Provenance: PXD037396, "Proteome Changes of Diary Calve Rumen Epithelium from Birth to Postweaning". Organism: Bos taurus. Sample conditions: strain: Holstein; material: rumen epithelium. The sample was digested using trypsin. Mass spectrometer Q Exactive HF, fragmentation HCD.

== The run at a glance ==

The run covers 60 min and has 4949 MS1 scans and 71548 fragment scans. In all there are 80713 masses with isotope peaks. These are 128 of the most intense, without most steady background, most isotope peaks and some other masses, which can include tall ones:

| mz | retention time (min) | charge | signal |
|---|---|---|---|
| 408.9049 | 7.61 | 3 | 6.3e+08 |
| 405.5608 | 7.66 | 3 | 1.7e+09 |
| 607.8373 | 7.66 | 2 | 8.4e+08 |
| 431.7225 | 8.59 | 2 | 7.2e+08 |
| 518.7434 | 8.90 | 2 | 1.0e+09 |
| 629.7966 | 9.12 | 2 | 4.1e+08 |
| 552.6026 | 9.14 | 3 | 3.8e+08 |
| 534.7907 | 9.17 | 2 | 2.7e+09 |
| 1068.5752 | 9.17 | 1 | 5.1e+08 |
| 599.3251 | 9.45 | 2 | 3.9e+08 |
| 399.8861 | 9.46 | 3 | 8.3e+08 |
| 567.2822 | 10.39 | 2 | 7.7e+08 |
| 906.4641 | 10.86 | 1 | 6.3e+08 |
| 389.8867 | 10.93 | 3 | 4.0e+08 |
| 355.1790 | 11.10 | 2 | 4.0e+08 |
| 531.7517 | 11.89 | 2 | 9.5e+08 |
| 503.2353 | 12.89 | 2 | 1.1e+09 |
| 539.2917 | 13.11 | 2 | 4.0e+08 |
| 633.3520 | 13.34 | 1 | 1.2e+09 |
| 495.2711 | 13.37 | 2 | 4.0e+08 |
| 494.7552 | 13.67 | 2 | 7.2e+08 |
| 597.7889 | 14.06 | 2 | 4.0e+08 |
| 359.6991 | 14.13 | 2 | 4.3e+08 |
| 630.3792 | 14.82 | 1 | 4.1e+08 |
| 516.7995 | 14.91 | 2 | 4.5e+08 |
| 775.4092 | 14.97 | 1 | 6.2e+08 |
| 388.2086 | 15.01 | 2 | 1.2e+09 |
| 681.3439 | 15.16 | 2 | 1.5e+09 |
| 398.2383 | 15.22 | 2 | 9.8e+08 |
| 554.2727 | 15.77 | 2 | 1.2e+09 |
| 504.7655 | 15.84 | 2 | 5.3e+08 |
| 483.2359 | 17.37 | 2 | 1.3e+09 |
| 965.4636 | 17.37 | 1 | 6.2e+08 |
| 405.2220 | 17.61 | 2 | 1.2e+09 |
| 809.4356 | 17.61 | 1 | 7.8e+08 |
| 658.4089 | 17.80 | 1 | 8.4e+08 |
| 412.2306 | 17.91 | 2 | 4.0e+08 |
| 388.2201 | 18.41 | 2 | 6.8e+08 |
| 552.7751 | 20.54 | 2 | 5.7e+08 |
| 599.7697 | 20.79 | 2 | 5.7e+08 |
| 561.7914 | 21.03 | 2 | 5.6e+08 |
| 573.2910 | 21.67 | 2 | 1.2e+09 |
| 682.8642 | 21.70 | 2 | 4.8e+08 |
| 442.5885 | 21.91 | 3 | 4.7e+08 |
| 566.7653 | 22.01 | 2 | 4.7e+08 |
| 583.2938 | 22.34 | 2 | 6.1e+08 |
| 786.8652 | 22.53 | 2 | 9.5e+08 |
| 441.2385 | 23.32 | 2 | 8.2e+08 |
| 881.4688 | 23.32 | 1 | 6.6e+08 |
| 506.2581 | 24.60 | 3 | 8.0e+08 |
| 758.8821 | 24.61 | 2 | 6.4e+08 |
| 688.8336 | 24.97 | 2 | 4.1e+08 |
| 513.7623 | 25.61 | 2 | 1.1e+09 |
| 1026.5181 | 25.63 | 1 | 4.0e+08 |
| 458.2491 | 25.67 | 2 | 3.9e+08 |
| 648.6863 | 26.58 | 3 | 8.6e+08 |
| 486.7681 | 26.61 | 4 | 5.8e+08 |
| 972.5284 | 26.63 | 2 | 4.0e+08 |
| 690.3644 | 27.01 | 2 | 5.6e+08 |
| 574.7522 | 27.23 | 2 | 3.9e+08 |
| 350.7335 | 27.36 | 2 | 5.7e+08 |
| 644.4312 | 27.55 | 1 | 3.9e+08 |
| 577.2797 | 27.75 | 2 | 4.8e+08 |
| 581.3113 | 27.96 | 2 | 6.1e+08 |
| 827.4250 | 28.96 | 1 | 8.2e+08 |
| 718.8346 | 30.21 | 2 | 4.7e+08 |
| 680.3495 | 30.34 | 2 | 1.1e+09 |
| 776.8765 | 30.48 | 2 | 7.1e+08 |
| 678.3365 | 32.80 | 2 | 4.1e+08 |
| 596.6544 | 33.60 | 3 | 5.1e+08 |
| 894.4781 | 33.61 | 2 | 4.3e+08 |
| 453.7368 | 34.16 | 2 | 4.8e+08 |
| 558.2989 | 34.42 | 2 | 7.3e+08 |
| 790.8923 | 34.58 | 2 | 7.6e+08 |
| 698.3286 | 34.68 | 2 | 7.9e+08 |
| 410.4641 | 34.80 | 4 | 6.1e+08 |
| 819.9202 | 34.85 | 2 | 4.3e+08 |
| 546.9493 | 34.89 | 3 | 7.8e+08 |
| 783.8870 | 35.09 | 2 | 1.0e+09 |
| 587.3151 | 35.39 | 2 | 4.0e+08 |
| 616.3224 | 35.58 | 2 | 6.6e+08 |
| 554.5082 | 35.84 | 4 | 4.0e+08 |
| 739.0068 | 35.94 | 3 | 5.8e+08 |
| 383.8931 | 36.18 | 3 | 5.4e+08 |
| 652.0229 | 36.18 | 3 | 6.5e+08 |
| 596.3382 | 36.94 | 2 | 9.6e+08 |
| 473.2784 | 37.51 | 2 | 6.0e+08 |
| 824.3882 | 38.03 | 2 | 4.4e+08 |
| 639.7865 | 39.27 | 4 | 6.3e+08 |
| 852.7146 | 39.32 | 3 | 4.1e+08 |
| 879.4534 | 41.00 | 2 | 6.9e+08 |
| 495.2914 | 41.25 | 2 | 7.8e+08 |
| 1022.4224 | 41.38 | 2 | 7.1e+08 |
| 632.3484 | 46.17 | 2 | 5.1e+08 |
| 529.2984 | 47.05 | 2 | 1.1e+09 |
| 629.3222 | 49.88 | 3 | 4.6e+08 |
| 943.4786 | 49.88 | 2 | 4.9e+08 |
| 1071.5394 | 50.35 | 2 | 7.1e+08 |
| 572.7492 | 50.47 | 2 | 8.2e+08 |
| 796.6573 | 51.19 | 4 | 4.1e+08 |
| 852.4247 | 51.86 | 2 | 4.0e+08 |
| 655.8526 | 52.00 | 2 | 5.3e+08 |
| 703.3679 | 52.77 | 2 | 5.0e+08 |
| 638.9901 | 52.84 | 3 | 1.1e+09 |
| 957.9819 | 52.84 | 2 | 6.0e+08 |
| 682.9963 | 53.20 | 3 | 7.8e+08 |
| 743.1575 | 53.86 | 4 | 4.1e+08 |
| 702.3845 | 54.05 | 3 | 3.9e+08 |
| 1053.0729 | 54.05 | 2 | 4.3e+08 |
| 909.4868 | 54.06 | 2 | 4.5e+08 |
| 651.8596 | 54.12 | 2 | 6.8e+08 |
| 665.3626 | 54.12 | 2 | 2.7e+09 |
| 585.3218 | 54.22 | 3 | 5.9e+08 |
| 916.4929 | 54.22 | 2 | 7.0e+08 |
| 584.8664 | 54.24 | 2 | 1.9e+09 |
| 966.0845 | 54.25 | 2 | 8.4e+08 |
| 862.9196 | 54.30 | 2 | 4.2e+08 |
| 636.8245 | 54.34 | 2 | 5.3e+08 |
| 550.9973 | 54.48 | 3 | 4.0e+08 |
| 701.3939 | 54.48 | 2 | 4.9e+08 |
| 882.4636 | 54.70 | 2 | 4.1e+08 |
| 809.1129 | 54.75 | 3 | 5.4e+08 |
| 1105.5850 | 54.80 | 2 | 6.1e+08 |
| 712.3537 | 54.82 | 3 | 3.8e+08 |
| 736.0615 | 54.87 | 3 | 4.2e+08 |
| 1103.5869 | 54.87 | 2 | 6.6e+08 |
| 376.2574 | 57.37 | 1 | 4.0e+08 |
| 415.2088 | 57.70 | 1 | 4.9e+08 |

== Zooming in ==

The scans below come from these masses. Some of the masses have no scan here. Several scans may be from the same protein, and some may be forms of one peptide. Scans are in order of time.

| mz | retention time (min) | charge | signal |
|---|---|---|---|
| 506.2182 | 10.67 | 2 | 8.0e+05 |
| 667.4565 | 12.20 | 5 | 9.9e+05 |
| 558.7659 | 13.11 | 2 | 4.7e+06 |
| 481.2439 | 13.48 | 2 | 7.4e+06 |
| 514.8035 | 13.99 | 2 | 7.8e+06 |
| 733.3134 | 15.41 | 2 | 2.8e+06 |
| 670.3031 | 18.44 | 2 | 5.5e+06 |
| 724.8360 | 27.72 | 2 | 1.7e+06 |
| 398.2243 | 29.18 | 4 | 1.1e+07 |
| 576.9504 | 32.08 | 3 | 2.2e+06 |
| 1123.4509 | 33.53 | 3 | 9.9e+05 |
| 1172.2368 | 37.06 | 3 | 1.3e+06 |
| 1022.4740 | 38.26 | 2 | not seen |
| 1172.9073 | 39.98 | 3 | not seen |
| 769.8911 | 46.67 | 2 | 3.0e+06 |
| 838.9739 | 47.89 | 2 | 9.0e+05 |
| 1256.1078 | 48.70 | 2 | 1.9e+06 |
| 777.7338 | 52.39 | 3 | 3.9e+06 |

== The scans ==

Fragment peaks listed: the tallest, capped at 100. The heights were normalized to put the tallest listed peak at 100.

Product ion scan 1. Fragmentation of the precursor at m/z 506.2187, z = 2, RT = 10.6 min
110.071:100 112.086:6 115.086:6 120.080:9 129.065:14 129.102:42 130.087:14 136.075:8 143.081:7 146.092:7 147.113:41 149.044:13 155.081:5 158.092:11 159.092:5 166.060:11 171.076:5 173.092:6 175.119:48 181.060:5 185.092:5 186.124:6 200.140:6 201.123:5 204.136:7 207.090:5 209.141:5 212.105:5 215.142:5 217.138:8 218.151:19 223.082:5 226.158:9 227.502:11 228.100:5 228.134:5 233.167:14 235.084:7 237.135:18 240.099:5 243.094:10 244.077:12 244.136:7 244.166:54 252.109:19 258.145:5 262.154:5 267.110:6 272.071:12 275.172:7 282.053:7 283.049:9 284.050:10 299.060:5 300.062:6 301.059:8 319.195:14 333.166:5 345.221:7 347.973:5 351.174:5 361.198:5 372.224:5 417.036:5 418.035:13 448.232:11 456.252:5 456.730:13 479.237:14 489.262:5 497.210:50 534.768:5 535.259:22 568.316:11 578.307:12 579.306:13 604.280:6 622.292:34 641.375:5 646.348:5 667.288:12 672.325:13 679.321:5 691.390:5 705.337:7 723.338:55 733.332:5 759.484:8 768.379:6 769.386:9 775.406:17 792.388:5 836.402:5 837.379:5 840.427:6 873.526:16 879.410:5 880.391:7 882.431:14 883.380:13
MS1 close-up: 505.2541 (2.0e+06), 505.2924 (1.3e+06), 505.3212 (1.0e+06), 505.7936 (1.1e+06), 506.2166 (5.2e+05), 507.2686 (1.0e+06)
Assignment: QC(cam)TSSSWR (almost certain, 99%)
Ions assigned: 723.338 y6; 497.210 parent-H2O^2+; 175.119 y1; 622.292 y5; 535.259 y4; 883.380 y7; 272.071 b2-NH3; 448.232 y3; 158.092 y1-NH3; 705.337 y6-H2O; 604.280 y5-H2O; 112.086 imm. R-NH3; 361.198 y2; 159.092 imm. W

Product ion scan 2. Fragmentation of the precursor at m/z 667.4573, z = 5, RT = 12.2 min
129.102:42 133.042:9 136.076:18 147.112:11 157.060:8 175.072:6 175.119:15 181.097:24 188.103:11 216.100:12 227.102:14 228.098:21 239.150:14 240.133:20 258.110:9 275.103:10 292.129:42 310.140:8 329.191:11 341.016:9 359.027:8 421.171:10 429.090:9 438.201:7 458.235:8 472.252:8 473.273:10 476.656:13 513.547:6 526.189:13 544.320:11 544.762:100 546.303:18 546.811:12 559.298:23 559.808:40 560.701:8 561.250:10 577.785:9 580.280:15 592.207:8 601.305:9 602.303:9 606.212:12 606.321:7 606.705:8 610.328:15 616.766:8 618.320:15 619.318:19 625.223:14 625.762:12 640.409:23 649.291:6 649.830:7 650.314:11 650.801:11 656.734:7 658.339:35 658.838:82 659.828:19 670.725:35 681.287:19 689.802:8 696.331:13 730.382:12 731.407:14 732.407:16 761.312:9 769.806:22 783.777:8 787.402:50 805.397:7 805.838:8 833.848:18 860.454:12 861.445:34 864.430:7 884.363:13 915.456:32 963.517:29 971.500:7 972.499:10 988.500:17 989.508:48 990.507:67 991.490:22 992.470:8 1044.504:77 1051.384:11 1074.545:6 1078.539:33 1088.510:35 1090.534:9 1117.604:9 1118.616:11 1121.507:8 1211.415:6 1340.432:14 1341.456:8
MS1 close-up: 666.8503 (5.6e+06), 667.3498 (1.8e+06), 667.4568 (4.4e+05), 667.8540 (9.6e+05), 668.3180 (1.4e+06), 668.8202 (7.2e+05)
Assignment: C(pyrocam)SC(cam)HGHTEVC(cam)EPETGAC(cam)QEC(cam)QHHTEGPR (more likely than not, 65%)
Ions assigned: 670.725 b11^2+; 769.806 y12^2+; 681.287 y11-NH3^2+; 833.848 y14^2+; 175.119 y1; 1340.432 b11; 696.331 y6; 476.656 b8^2+; 526.189 b9^2+; 884.363 y15^2+; 625.762 y10^2+; 606.212 b10^2+; 329.191 y3; 1051.384 b9; 561.250 y9^2+; 133.042 imm. C(cam); 761.312 y12-NH3^2+; 689.802 y11^2+; 616.766 y10-H2O^2+; 458.235 y4; 783.777 b13^2+; 1121.507 y9; 513.547 y12^3+; 1211.415 b10

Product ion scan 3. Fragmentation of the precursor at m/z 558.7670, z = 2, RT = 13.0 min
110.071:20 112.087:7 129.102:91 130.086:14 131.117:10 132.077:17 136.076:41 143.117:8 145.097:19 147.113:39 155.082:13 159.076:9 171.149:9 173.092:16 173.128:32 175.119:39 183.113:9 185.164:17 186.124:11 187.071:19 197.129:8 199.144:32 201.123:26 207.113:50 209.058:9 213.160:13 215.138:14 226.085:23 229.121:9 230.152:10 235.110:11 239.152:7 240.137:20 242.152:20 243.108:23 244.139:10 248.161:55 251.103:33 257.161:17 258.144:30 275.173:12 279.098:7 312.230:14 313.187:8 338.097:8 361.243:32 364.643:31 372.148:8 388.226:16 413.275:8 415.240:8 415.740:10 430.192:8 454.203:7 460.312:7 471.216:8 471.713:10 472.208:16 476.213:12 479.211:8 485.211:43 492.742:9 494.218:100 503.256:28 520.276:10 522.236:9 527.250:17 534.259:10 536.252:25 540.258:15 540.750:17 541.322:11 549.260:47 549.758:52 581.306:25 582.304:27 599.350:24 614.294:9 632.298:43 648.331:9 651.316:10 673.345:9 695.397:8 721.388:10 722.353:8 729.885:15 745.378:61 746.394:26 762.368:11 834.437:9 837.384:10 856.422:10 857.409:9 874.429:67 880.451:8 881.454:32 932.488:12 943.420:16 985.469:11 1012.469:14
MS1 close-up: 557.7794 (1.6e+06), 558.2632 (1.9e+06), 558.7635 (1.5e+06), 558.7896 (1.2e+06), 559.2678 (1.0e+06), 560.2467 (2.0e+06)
Assignment: NQELEDNVR (almost certain, 99%)
Ions assigned: 874.429 y7; 745.378 y6; 549.758 parent-H2O^2+; 632.298 y5; 175.119 y1; 503.256 y4; 226.085 b2-NH3; 243.108 b2; 257.161 y2-NH3; 388.226 y3; 985.469 y8-NH3; 856.422 y7-H2O; 857.409 y7-NH3; 614.294 y5-H2O; 492.742 y8-H2O^2+; 372.148 b3; 112.087 imm. R-NH3

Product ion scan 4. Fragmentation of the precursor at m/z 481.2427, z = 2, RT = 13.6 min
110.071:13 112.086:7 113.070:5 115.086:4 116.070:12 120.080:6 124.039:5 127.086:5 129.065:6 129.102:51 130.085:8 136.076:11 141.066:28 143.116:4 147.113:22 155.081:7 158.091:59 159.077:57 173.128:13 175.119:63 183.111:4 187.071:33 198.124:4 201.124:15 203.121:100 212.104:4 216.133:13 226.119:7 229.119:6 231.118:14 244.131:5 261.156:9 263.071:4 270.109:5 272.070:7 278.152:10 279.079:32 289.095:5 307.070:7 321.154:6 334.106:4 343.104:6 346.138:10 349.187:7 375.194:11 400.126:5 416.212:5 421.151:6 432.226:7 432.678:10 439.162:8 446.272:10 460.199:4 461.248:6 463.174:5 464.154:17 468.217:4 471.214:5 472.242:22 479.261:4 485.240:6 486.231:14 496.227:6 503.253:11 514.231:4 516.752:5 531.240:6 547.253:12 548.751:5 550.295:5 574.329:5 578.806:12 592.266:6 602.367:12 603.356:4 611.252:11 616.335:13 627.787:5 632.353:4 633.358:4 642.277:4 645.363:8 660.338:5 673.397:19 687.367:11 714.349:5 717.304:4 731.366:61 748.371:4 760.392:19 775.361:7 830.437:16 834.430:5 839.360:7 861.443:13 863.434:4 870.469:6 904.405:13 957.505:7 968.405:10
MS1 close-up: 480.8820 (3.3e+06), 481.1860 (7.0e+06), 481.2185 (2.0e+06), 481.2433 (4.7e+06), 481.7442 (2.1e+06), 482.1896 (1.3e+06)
Assignment: MVDLQNNK (almost certain, 99%)
Ions assigned: 203.121 a2; 731.366 y6; 129.102 y1-H2O; 472.242 parent-H2O^2+; 147.113 y1; 830.437 y7; 231.118 b2; 486.231 y4-NH3; 616.335 y5; 503.253 y4; 375.194 y3; 346.138 b3; 261.156 y2; 130.085 y1-NH3; 714.349 y6-NH3; 244.131 y2-NH3
Likely also present: GEASKEDIDM(ox)AMK [z=3] - 187.071 b2; 278.152 y2; 349.187 y3; 496.227 y4; 611.252 y5; 717.304 b7; 839.360 y7; 968.405 y8

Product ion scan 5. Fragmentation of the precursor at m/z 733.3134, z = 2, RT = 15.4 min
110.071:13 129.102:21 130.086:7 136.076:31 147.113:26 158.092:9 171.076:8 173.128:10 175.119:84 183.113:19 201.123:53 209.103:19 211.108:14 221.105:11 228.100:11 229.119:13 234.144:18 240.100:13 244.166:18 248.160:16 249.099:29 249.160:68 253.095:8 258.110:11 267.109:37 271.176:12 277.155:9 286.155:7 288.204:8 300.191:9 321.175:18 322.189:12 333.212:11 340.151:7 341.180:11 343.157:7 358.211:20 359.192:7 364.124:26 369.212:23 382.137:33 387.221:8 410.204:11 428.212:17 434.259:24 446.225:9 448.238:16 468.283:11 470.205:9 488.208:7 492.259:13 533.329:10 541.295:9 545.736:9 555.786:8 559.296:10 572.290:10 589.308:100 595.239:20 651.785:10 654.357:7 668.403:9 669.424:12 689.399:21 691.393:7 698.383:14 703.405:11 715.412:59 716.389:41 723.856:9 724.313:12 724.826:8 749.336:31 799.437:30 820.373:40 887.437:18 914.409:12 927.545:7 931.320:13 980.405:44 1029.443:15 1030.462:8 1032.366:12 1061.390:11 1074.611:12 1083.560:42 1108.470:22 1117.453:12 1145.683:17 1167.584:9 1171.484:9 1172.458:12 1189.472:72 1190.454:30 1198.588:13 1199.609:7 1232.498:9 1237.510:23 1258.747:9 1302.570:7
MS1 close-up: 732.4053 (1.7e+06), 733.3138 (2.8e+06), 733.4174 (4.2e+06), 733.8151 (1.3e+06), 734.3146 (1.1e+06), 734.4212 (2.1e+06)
Assignment: EVEQC(cam)AC(cam)PPGYR (almost certain, 99%)
Ions assigned: 589.308 y5; 175.119 y1; 201.123 a2; 980.405 y8; 820.373 y7; 749.336 y6; 136.076 imm. Y; 1237.510 y10; 1108.470 y9; 211.108 b2-H2O; 492.259 y4; 229.119 b2; 724.313 parent-H2O^2+; 572.290 y5-NH3; 158.092 y1-NH3; 340.151 b3-H2O
Likely also present: EHDPVGQMVNNPK [z=2] - 147.113 y1; 244.166 y2; 267.109 b2; 358.211 y3; 382.137 b3; 887.437 y8; 1083.560 y10; 1198.588 y11

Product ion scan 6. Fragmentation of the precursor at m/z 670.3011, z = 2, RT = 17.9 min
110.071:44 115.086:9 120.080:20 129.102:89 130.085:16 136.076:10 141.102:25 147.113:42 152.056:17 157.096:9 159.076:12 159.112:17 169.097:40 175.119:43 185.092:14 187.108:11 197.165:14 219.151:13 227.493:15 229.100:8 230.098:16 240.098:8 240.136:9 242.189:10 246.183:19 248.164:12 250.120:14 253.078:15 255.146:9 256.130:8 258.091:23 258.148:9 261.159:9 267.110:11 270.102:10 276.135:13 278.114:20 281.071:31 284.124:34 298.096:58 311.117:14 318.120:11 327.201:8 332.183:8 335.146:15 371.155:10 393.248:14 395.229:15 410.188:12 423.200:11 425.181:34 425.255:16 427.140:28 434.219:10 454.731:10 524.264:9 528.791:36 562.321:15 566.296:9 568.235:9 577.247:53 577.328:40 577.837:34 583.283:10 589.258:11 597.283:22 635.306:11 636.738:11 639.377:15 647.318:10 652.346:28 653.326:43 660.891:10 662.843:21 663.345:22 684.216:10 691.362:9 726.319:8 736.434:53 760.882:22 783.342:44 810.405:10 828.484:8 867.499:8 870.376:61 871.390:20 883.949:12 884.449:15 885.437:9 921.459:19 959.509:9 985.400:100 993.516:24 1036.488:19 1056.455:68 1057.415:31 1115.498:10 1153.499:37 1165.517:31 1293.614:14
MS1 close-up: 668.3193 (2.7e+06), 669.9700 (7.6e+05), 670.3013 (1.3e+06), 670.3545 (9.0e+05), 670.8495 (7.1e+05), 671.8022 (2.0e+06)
Assignment: VSPADSGEYVC(cam)R (almost certain, 99%)
Ions assigned: 985.400 y8; 1056.455 y9; 870.376 y7; 577.247 y10^2+; 783.342 y6; 175.119 y1; 169.097 b2-H2O; 1153.499 y10; 284.124 internal PAD; 597.283 y4; 159.112 a2; 335.146 y2; 187.108 b2; 318.120 y2-NH3; 434.219 y3; 371.155 internal SPAD; 136.076 imm. Y; 568.235 y10-H2O^2+; 256.130 internal SPA; 726.319 y5

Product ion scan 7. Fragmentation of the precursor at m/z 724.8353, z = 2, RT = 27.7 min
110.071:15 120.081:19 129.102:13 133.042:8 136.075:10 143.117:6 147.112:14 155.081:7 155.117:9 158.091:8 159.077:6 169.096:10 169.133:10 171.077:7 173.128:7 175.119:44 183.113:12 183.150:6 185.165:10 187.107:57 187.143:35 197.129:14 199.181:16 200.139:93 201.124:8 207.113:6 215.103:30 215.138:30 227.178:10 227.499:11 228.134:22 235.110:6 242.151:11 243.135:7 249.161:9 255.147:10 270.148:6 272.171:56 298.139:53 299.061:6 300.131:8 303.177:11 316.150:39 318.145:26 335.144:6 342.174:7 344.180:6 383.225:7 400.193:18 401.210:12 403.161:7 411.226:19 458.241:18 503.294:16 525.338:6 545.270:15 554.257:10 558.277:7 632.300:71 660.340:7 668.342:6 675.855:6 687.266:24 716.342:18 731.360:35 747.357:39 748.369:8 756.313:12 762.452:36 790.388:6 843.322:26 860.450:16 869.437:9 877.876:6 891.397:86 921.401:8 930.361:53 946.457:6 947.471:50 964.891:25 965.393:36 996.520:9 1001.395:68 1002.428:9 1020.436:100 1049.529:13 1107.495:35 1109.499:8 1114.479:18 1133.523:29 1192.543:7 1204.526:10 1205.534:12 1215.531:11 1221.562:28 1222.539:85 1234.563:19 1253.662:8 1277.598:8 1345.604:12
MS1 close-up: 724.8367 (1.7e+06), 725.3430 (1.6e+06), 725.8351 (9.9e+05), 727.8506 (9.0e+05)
Assignment: DVTLEC(cam)VSSGEPR (almost certain, 99%)
Ions assigned: 1020.436 y9; 891.397 y8; 632.300 y6; 187.107 a2; 272.171 y2; 298.139 b3-H2O; 175.119 y1; 316.150 b3; 731.360 y7; 215.103 b2; 1133.523 y10; 411.226 b4-H2O; 1234.563 y11; 458.241 y4; 545.270 y5; 401.210 y3; 255.147 y2-NH3; 1002.428 y9-H2O; 133.042 imm. C(cam); 158.091 y1-NH3; 403.161 internal LEC(cam); 558.277 b5; 344.180 internal TLE
Likely also present: NINC(cam)SIDESLQR [z=2] - 228.134 b2; 303.177 y2; 342.174 b3; 503.294 y4; 747.357 y6; 860.450 y7

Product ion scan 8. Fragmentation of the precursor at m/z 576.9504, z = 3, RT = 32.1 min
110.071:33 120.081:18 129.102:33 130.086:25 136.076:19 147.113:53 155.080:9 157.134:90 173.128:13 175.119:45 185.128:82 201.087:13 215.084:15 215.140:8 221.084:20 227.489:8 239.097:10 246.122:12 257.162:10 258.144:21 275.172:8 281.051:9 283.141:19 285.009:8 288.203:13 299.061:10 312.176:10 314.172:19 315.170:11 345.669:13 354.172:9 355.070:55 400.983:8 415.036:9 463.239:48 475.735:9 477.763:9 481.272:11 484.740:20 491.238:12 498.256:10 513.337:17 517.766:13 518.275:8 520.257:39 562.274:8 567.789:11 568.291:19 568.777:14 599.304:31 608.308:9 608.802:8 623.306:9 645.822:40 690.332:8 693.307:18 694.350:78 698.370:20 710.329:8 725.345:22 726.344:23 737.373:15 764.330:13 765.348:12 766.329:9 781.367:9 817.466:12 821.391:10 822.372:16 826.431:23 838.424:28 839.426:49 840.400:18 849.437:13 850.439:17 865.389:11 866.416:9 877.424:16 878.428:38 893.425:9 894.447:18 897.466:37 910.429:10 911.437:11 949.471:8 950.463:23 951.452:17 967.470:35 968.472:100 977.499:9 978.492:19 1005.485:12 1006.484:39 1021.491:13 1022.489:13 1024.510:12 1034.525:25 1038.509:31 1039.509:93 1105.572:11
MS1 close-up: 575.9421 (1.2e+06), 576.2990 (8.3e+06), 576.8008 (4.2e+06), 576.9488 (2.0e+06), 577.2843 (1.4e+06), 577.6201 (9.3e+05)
Assignment: unknown

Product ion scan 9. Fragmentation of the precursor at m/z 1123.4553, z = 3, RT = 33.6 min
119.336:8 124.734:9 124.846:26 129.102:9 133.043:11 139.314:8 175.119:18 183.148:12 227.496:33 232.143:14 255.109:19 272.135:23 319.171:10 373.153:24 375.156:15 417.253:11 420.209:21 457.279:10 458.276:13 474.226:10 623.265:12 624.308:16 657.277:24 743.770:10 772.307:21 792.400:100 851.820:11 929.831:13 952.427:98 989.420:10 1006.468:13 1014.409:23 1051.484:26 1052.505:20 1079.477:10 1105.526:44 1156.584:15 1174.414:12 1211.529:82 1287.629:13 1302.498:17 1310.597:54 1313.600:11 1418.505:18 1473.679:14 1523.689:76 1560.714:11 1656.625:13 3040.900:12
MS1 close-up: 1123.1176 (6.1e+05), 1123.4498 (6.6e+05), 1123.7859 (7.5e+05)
Assignment: DRPC(cam)QN(deam)GGQC(cam)QDSESSSYVC(cam)VC(cam)PAGFTGSR picked at isotope +1 (highly likely, 90%)
Ions assigned: 792.400 y8; 952.427 y9; 1211.529 y11; 1310.597 y12; 1051.484 y10; 657.277 b5; 272.135 b2; 1014.409 b9; 772.307 b6; 255.109 b2-NH3; 175.119 y1; 1302.498 b11; 624.308 y6; 1473.679 y13; 1174.414 b10; 1560.714 y14; 851.820 b15-H2O^2+; 133.043 imm. C(cam); 743.770 b13-H2O^2+; 319.171 y3

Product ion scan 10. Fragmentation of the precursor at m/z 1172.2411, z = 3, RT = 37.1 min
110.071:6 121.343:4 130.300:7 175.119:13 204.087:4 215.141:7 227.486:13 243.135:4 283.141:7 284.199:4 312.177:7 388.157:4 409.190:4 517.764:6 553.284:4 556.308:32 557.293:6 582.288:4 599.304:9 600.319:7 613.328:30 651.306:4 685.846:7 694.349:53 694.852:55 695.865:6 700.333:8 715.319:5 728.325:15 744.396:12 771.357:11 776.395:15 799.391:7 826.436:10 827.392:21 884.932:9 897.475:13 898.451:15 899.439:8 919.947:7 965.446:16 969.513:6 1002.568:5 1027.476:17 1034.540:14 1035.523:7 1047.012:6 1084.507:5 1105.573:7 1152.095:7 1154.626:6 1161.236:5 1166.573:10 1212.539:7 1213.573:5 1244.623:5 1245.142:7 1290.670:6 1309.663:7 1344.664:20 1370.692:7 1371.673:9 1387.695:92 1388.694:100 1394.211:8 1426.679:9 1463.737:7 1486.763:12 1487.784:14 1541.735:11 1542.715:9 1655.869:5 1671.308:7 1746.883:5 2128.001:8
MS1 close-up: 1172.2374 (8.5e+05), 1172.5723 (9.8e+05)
Assignment: IESSSSHVAEGQTLDLN(deam)C(cam)VVPGQAHAQVTWHR (about even, 60%); or IESSSSHVAEGQTLDLNC(cam)VVPGQ(deam)AHAQVTWHR (less likely, 15%)
The doubt is over which residue is modified.
Ions assigned for the leading candidate: 1388.694 y12 iso1; 1387.695 y12; 694.852 y12^2+ iso1; 694.349 y12^2+; 827.392 b8; 1344.664 y24^2+; 1027.476 b10; 965.446 b18^2+; 728.325 b7; 1034.540 y8; 175.119 y1; 897.475 y7; 1486.763 y13; 1541.735 b15; 771.357 b15^2+; 826.436 y6; 1166.573 parent-NH3^3+; 1426.679 b14; 599.304 y4; 700.333 a7; 1394.211 y25^2+; 2128.001 b20; 283.141 internal PGQ; 1152.095 y20^2+; 685.846 y12-NH3^2+; 1370.692 y12-NH3; 312.177 y2; 1212.539 b12; 215.141 a2; 1105.573 y9; 1290.670 y11; 110.071 imm. H; 517.764 y8^2+; 1244.623 y22^2+; 1084.507 b11; 243.135 b2; 553.284 y9^2+; 582.288 y4-NH3

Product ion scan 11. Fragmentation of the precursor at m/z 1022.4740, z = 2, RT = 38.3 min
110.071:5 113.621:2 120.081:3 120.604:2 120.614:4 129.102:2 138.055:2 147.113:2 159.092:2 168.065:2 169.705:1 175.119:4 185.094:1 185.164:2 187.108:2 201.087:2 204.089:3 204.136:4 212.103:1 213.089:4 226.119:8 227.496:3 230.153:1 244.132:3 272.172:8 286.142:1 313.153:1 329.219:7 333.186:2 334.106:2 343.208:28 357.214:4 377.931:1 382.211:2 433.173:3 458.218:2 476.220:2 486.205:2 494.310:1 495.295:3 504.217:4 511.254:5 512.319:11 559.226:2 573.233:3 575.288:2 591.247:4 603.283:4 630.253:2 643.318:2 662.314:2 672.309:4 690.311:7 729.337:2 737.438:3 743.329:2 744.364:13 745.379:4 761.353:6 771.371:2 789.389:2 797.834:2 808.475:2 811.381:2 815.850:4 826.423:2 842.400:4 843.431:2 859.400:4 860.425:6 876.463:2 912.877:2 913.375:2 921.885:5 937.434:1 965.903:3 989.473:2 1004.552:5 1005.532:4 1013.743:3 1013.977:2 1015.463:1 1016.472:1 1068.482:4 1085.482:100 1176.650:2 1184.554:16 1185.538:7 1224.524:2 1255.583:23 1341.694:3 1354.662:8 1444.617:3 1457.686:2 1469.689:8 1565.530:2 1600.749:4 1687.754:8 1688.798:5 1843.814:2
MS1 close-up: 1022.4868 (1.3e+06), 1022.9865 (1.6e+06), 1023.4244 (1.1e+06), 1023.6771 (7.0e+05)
Assignment: VSGISMDVAVPEDTGQDPAR (highly likely, 90%)
Ions assigned: 1085.482 y10; 343.208 y3; 1255.583 y12; 1184.554 y11; 744.364 y7; 1469.689 y14; 1354.662 y13; 1687.754 y16; 226.119 b3-H2O; 690.311 b7; 329.219 a4; 860.425 b9; 175.119 y1; 672.309 b7-H2O; 1600.749 y15; 213.089 internal DP; 859.400 y8; 842.400 b9-H2O; 357.214 b4; 244.132 b3; 433.173 internal SMDV; 334.106 internal SMD; 771.371 b8-H2O; 187.108 b2; 789.389 b8; 1013.977 parent-NH3^2+; 575.288 b6; 643.318 y6; 185.094 internal DP-CO; 286.142 internal DVA

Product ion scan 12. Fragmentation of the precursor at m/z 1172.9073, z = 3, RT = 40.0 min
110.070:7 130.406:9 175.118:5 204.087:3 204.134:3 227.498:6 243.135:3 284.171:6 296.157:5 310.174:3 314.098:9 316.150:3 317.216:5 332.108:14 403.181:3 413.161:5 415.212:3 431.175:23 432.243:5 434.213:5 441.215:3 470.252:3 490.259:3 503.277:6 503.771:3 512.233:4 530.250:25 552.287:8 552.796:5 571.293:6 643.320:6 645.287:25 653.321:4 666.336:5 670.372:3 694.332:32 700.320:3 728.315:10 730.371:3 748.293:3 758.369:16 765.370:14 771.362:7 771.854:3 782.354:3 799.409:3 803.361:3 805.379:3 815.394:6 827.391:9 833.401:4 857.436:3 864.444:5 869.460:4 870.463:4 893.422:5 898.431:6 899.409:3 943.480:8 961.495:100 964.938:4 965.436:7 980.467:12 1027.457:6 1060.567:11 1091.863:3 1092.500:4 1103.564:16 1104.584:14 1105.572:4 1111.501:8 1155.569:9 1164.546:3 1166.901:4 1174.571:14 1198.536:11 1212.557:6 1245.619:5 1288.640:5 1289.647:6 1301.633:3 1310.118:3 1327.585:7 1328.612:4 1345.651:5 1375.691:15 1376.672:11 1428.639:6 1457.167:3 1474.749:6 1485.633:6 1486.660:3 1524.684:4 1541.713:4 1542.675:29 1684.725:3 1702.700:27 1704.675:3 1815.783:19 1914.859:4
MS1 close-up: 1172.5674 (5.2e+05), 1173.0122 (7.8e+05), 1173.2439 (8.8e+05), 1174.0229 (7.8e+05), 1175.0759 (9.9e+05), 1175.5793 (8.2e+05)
Assignment: IESSSSHVAEGQTLDLN(deam)C(cam)LVSGQPHAQVTWHK (about even, 60%); or IESSSSHVAEGQTLDLNC(cam)LVSGQPHAQVTWHK picked at isotope +1 (less likely, 30%)
Ions assigned for the leading candidate: 1103.564 y9; 1375.691 y12; 1198.536 b23-H2O^2+; 728.315 b7; 827.391 b8; 552.287 y9^2+; 965.436 b18^2+; 110.070 imm. H; 771.362 b15^2+; 898.431 b9; 571.293 y4; 1027.457 b10; 1474.749 y13; 284.171 y2; 1212.557 b12; 1289.647 y11 iso1; 1345.651 y24^2+; 1245.619 y22^2+; 434.213 internal QPHA; 1288.640 y11; 1166.901 parent-H2O^3+; 1524.684 b15-NH3; 869.460 y7; 1541.713 b15; 670.372 y5; 470.252 y3; 243.135 b2; 1301.633 y23-NH3^2+; 503.771 y8^2+; 1310.118 y23^2+

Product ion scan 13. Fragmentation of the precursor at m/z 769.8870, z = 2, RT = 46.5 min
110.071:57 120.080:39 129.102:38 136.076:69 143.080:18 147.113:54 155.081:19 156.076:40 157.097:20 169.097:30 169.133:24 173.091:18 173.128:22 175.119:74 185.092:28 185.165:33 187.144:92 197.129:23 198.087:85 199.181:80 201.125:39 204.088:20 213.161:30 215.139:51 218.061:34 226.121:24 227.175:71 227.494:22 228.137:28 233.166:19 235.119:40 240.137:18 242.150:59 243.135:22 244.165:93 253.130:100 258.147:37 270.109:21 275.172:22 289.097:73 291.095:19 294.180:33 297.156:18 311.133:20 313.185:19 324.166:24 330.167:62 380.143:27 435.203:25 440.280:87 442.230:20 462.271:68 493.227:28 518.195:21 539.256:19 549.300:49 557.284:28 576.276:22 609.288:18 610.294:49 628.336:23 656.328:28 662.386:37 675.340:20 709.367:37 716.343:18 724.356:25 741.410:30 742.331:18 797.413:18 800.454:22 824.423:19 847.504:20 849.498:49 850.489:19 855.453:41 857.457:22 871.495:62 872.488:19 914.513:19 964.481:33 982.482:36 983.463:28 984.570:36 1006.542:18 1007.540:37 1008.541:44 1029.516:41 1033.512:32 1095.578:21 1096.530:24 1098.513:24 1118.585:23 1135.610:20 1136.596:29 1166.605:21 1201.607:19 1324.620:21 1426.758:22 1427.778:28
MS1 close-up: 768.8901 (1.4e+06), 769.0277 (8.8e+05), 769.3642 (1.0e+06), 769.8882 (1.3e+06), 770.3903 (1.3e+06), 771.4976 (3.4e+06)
Assignment: TLDLNC(cam)LVASQAPH (almost certain, 99%)
Ions assigned: 253.130 y2; 187.144 a2; 330.167 b3; 110.071 imm. H; 215.139 b2; 610.294 y6; 156.076 y1; 235.119 y2-H2O; 258.147 internal VAS; 709.367 y7; 982.482 y9; 964.481 y9-H2O; 557.284 b5; 435.203 y4-NH3; 1096.530 y10; 324.166 y3; 197.129 b2-H2O; 1324.620 y12; 539.256 y5; 297.156 internal QAP; 240.137 internal VAS-H2O

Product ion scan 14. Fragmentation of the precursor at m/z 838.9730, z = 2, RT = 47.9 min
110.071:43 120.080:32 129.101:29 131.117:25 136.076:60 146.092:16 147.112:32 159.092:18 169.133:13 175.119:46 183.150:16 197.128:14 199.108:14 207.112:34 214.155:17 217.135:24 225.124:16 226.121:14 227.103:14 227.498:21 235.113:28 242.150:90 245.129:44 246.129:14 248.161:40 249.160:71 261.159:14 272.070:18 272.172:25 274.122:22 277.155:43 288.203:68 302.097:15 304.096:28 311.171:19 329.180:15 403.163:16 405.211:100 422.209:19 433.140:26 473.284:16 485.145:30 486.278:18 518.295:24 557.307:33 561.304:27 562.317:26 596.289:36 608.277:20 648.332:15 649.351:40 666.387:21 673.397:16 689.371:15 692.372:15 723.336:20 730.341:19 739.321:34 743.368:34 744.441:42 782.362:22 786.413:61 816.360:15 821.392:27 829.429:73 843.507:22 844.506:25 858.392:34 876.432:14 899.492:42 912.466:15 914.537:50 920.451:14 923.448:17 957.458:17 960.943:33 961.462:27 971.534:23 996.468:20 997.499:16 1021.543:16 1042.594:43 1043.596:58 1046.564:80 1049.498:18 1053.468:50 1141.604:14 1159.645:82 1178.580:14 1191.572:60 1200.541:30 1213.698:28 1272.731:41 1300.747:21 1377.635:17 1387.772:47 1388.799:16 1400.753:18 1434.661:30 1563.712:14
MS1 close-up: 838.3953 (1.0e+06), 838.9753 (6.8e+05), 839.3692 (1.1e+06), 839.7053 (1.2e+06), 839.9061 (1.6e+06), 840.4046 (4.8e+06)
Assignment: YLQIIFLHSNSITK (almost certain, 99%)
Ions assigned: 405.211 b3; 1159.645 y10; 1046.564 y9; 249.160 a2; 786.413 y7; 136.076 imm. Y; 110.071 imm. H; 277.155 b2; 899.492 y8; 1272.731 y11; 248.161 y2; 649.351 y6; 147.112 y1; 120.080 imm. F; 129.101 y1-H2O; 562.317 y5; 518.295 b4
Likely also present: DGMEYPFIGEGEPHVDGEPGDLR [z=3] - 175.119 y1; 288.203 y2; 304.096 b3; 433.140 b4; 557.307 y5; 743.368 y7; 858.392 y8; 957.458 y9; 1191.572 y11; 1377.635 y13

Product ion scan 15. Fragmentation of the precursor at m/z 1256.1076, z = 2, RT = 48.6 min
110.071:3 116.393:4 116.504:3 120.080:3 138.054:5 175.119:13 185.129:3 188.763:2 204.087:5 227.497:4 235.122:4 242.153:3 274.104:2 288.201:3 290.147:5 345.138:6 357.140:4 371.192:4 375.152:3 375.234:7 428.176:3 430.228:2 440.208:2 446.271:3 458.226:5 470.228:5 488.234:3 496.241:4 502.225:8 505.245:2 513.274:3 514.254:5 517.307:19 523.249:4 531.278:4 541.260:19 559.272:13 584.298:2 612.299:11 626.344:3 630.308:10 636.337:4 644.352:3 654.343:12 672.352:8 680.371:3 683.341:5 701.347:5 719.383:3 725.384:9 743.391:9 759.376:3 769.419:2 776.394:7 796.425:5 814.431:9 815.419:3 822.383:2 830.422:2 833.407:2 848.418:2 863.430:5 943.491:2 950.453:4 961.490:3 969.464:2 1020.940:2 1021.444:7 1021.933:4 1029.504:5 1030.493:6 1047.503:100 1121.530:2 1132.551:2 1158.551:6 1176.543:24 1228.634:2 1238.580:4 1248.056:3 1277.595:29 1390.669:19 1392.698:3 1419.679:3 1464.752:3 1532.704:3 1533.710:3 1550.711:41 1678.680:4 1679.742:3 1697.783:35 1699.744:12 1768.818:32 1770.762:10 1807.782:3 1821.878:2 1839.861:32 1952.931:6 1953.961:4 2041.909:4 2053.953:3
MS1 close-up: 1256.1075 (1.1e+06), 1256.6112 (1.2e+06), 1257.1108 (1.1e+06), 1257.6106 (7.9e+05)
Assignment: LASGETIAAFC(cam)LTEPSSGSDAASIR (almost certain, 99%)
Ions assigned: 1047.503 y11; 1550.711 y15; 1697.783 y16; 1768.818 y17; 1839.861 y18; 1277.595 y13; 1176.543 y12; 1390.669 y14; 517.307 y5; 541.260 b6-H2O; 175.119 y1; 559.272 b6; 654.343 b7-H2O; 630.308 y13-H2O^2+; 725.384 b8-H2O; 743.391 b8; 814.431 b9; 672.352 b7; 375.234 y3; 776.394 y8; 1952.931 y19; 1030.493 y11-NH3; 345.138 internal ASGE; 1158.551 y12-H2O; 863.430 y9; 796.425 b9-H2O; 1029.504 y11-H2O; 701.347 y7-H2O; 458.226 b5; 290.147 internal AAF; 531.278 a6; 950.453 y10; 288.201 y2; 375.152 internal SGET; 1533.710 y15-NH3; 185.129 b2; 1532.704 y15-H2O; 446.271 y4; 2053.953 y20; 759.376 y8-NH3; 120.080 imm. F; 961.490 b10; 1679.742 y16-H2O; 430.228 a5; 943.491 b10-H2O; 274.104 internal SGE; 1121.530 b11; 440.208 b5-H2O

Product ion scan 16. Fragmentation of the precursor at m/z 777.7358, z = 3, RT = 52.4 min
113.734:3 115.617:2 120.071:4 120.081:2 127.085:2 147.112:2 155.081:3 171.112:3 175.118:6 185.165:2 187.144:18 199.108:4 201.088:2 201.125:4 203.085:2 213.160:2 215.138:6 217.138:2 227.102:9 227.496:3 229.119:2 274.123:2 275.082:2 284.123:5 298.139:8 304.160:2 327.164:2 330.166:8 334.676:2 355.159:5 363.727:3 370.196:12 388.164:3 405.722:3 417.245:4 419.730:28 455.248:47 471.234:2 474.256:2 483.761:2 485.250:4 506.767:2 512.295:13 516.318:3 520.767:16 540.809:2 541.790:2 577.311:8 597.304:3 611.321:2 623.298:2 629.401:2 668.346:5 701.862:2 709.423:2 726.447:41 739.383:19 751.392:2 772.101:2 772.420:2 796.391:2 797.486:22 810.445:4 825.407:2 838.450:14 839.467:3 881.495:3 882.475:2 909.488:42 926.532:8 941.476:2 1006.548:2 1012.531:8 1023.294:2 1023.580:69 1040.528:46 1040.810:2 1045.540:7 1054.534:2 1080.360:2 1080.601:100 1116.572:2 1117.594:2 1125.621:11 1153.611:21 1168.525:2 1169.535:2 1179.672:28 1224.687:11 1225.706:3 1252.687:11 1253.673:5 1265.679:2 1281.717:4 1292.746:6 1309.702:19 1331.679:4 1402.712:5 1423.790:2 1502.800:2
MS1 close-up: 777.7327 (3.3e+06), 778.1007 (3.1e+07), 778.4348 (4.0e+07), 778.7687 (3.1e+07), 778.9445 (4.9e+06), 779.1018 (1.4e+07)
Compared with scan 13, the neutral mass is about 792.43 Da heavier. Shared peaks include that scan's b2 and b3. Moved by the same mass: scan 13's y2 to 1045.540 (y8 here), y3 to 1116.572 (y9 here), y5 to 1331.679 (y11 here), y6 to 1402.712 (y12 here).
Assignment: TLDLNC(cam)LVASQAPHTITWYK (highly likely, 90%)
Ions assigned: 187.144 a2; 330.166 b3; 1045.540 y8; 215.138 b2; 1402.712 y12; 1331.679 y11; 597.304 y4; 1116.572 y9; 701.862 y12^2+; 751.392 y13^2+; 147.112 y1

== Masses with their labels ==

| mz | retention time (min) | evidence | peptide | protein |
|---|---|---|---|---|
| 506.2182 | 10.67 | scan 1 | QC(cam)TSSSWR | HSPG2 |
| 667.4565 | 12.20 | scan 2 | C(pyrocam)SC(cam)HGHTEVC(cam)EPETGAC(cam)QEC(cam)QHHTEGPR (uncertain) | HSPG2, if the peptide is right |
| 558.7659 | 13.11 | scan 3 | NQELEDNVR | HSPG2 |
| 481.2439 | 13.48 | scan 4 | MVDLQNNK | ASPN |
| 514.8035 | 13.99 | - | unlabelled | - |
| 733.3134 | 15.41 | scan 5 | EVEQC(cam)AC(cam)PPGYR | HSPG2 |
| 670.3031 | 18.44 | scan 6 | VSPADSGEYVC(cam)R | HSPG2 |
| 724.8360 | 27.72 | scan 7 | DVTLEC(cam)VSSGEPR | HSPG2 |
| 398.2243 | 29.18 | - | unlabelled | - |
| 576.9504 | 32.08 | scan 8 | unlabelled | - |
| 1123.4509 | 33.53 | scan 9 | DRPC(cam)QN(deam)GGQC(cam)QDSESSSYVC(cam)VC(cam)PAGFTGSR picked at isotope +1 | HSPG2 |
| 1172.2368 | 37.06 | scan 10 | IESSSSHVAEGQTLDLN(deam)C(cam)VVPGQAHAQVTWHR (uncertain) | HSPG2, if the peptide is right |
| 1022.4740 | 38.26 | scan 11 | VSGISMDVAVPEDTGQDPAR | HSPG2 |
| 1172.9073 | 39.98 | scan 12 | IESSSSHVAEGQTLDLN(deam)C(cam)LVSGQPHAQVTWHK (modification uncertain) | HSPG2 |
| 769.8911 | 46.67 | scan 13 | TLDLNC(cam)LVASQAPH | HSPG2 |
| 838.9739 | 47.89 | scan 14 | YLQIIFLHSNSITK | ASPN |
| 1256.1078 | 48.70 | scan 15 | LASGETIAAFC(cam)LTEPSSGSDAASIR | ACADVL |
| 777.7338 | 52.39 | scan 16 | TLDLNC(cam)LVASQAPHTITWYK | HSPG2 |

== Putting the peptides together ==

- Scans 1, 3, 5, 6, 7, 9, 11, 12, 13 and 16: 10 peptides of Basement membrane-specific heparan sulfate proteoglycan core protein (HSPG2, A0AAA9TDR0). These scans cover residues 933-940, 1103-1134, 2107-2118, 2452-2483, 2561-2580, 3071-3079, 3140-3152 and 3860-3889 of its 4401 residues. Scans 2 and 10 may belong here too.
- Scans 4 and 14: 2 peptides of Asporin (ASPN, Q3ZBN5). These scans cover residues 96-103 and 303-316 of its 370 residues.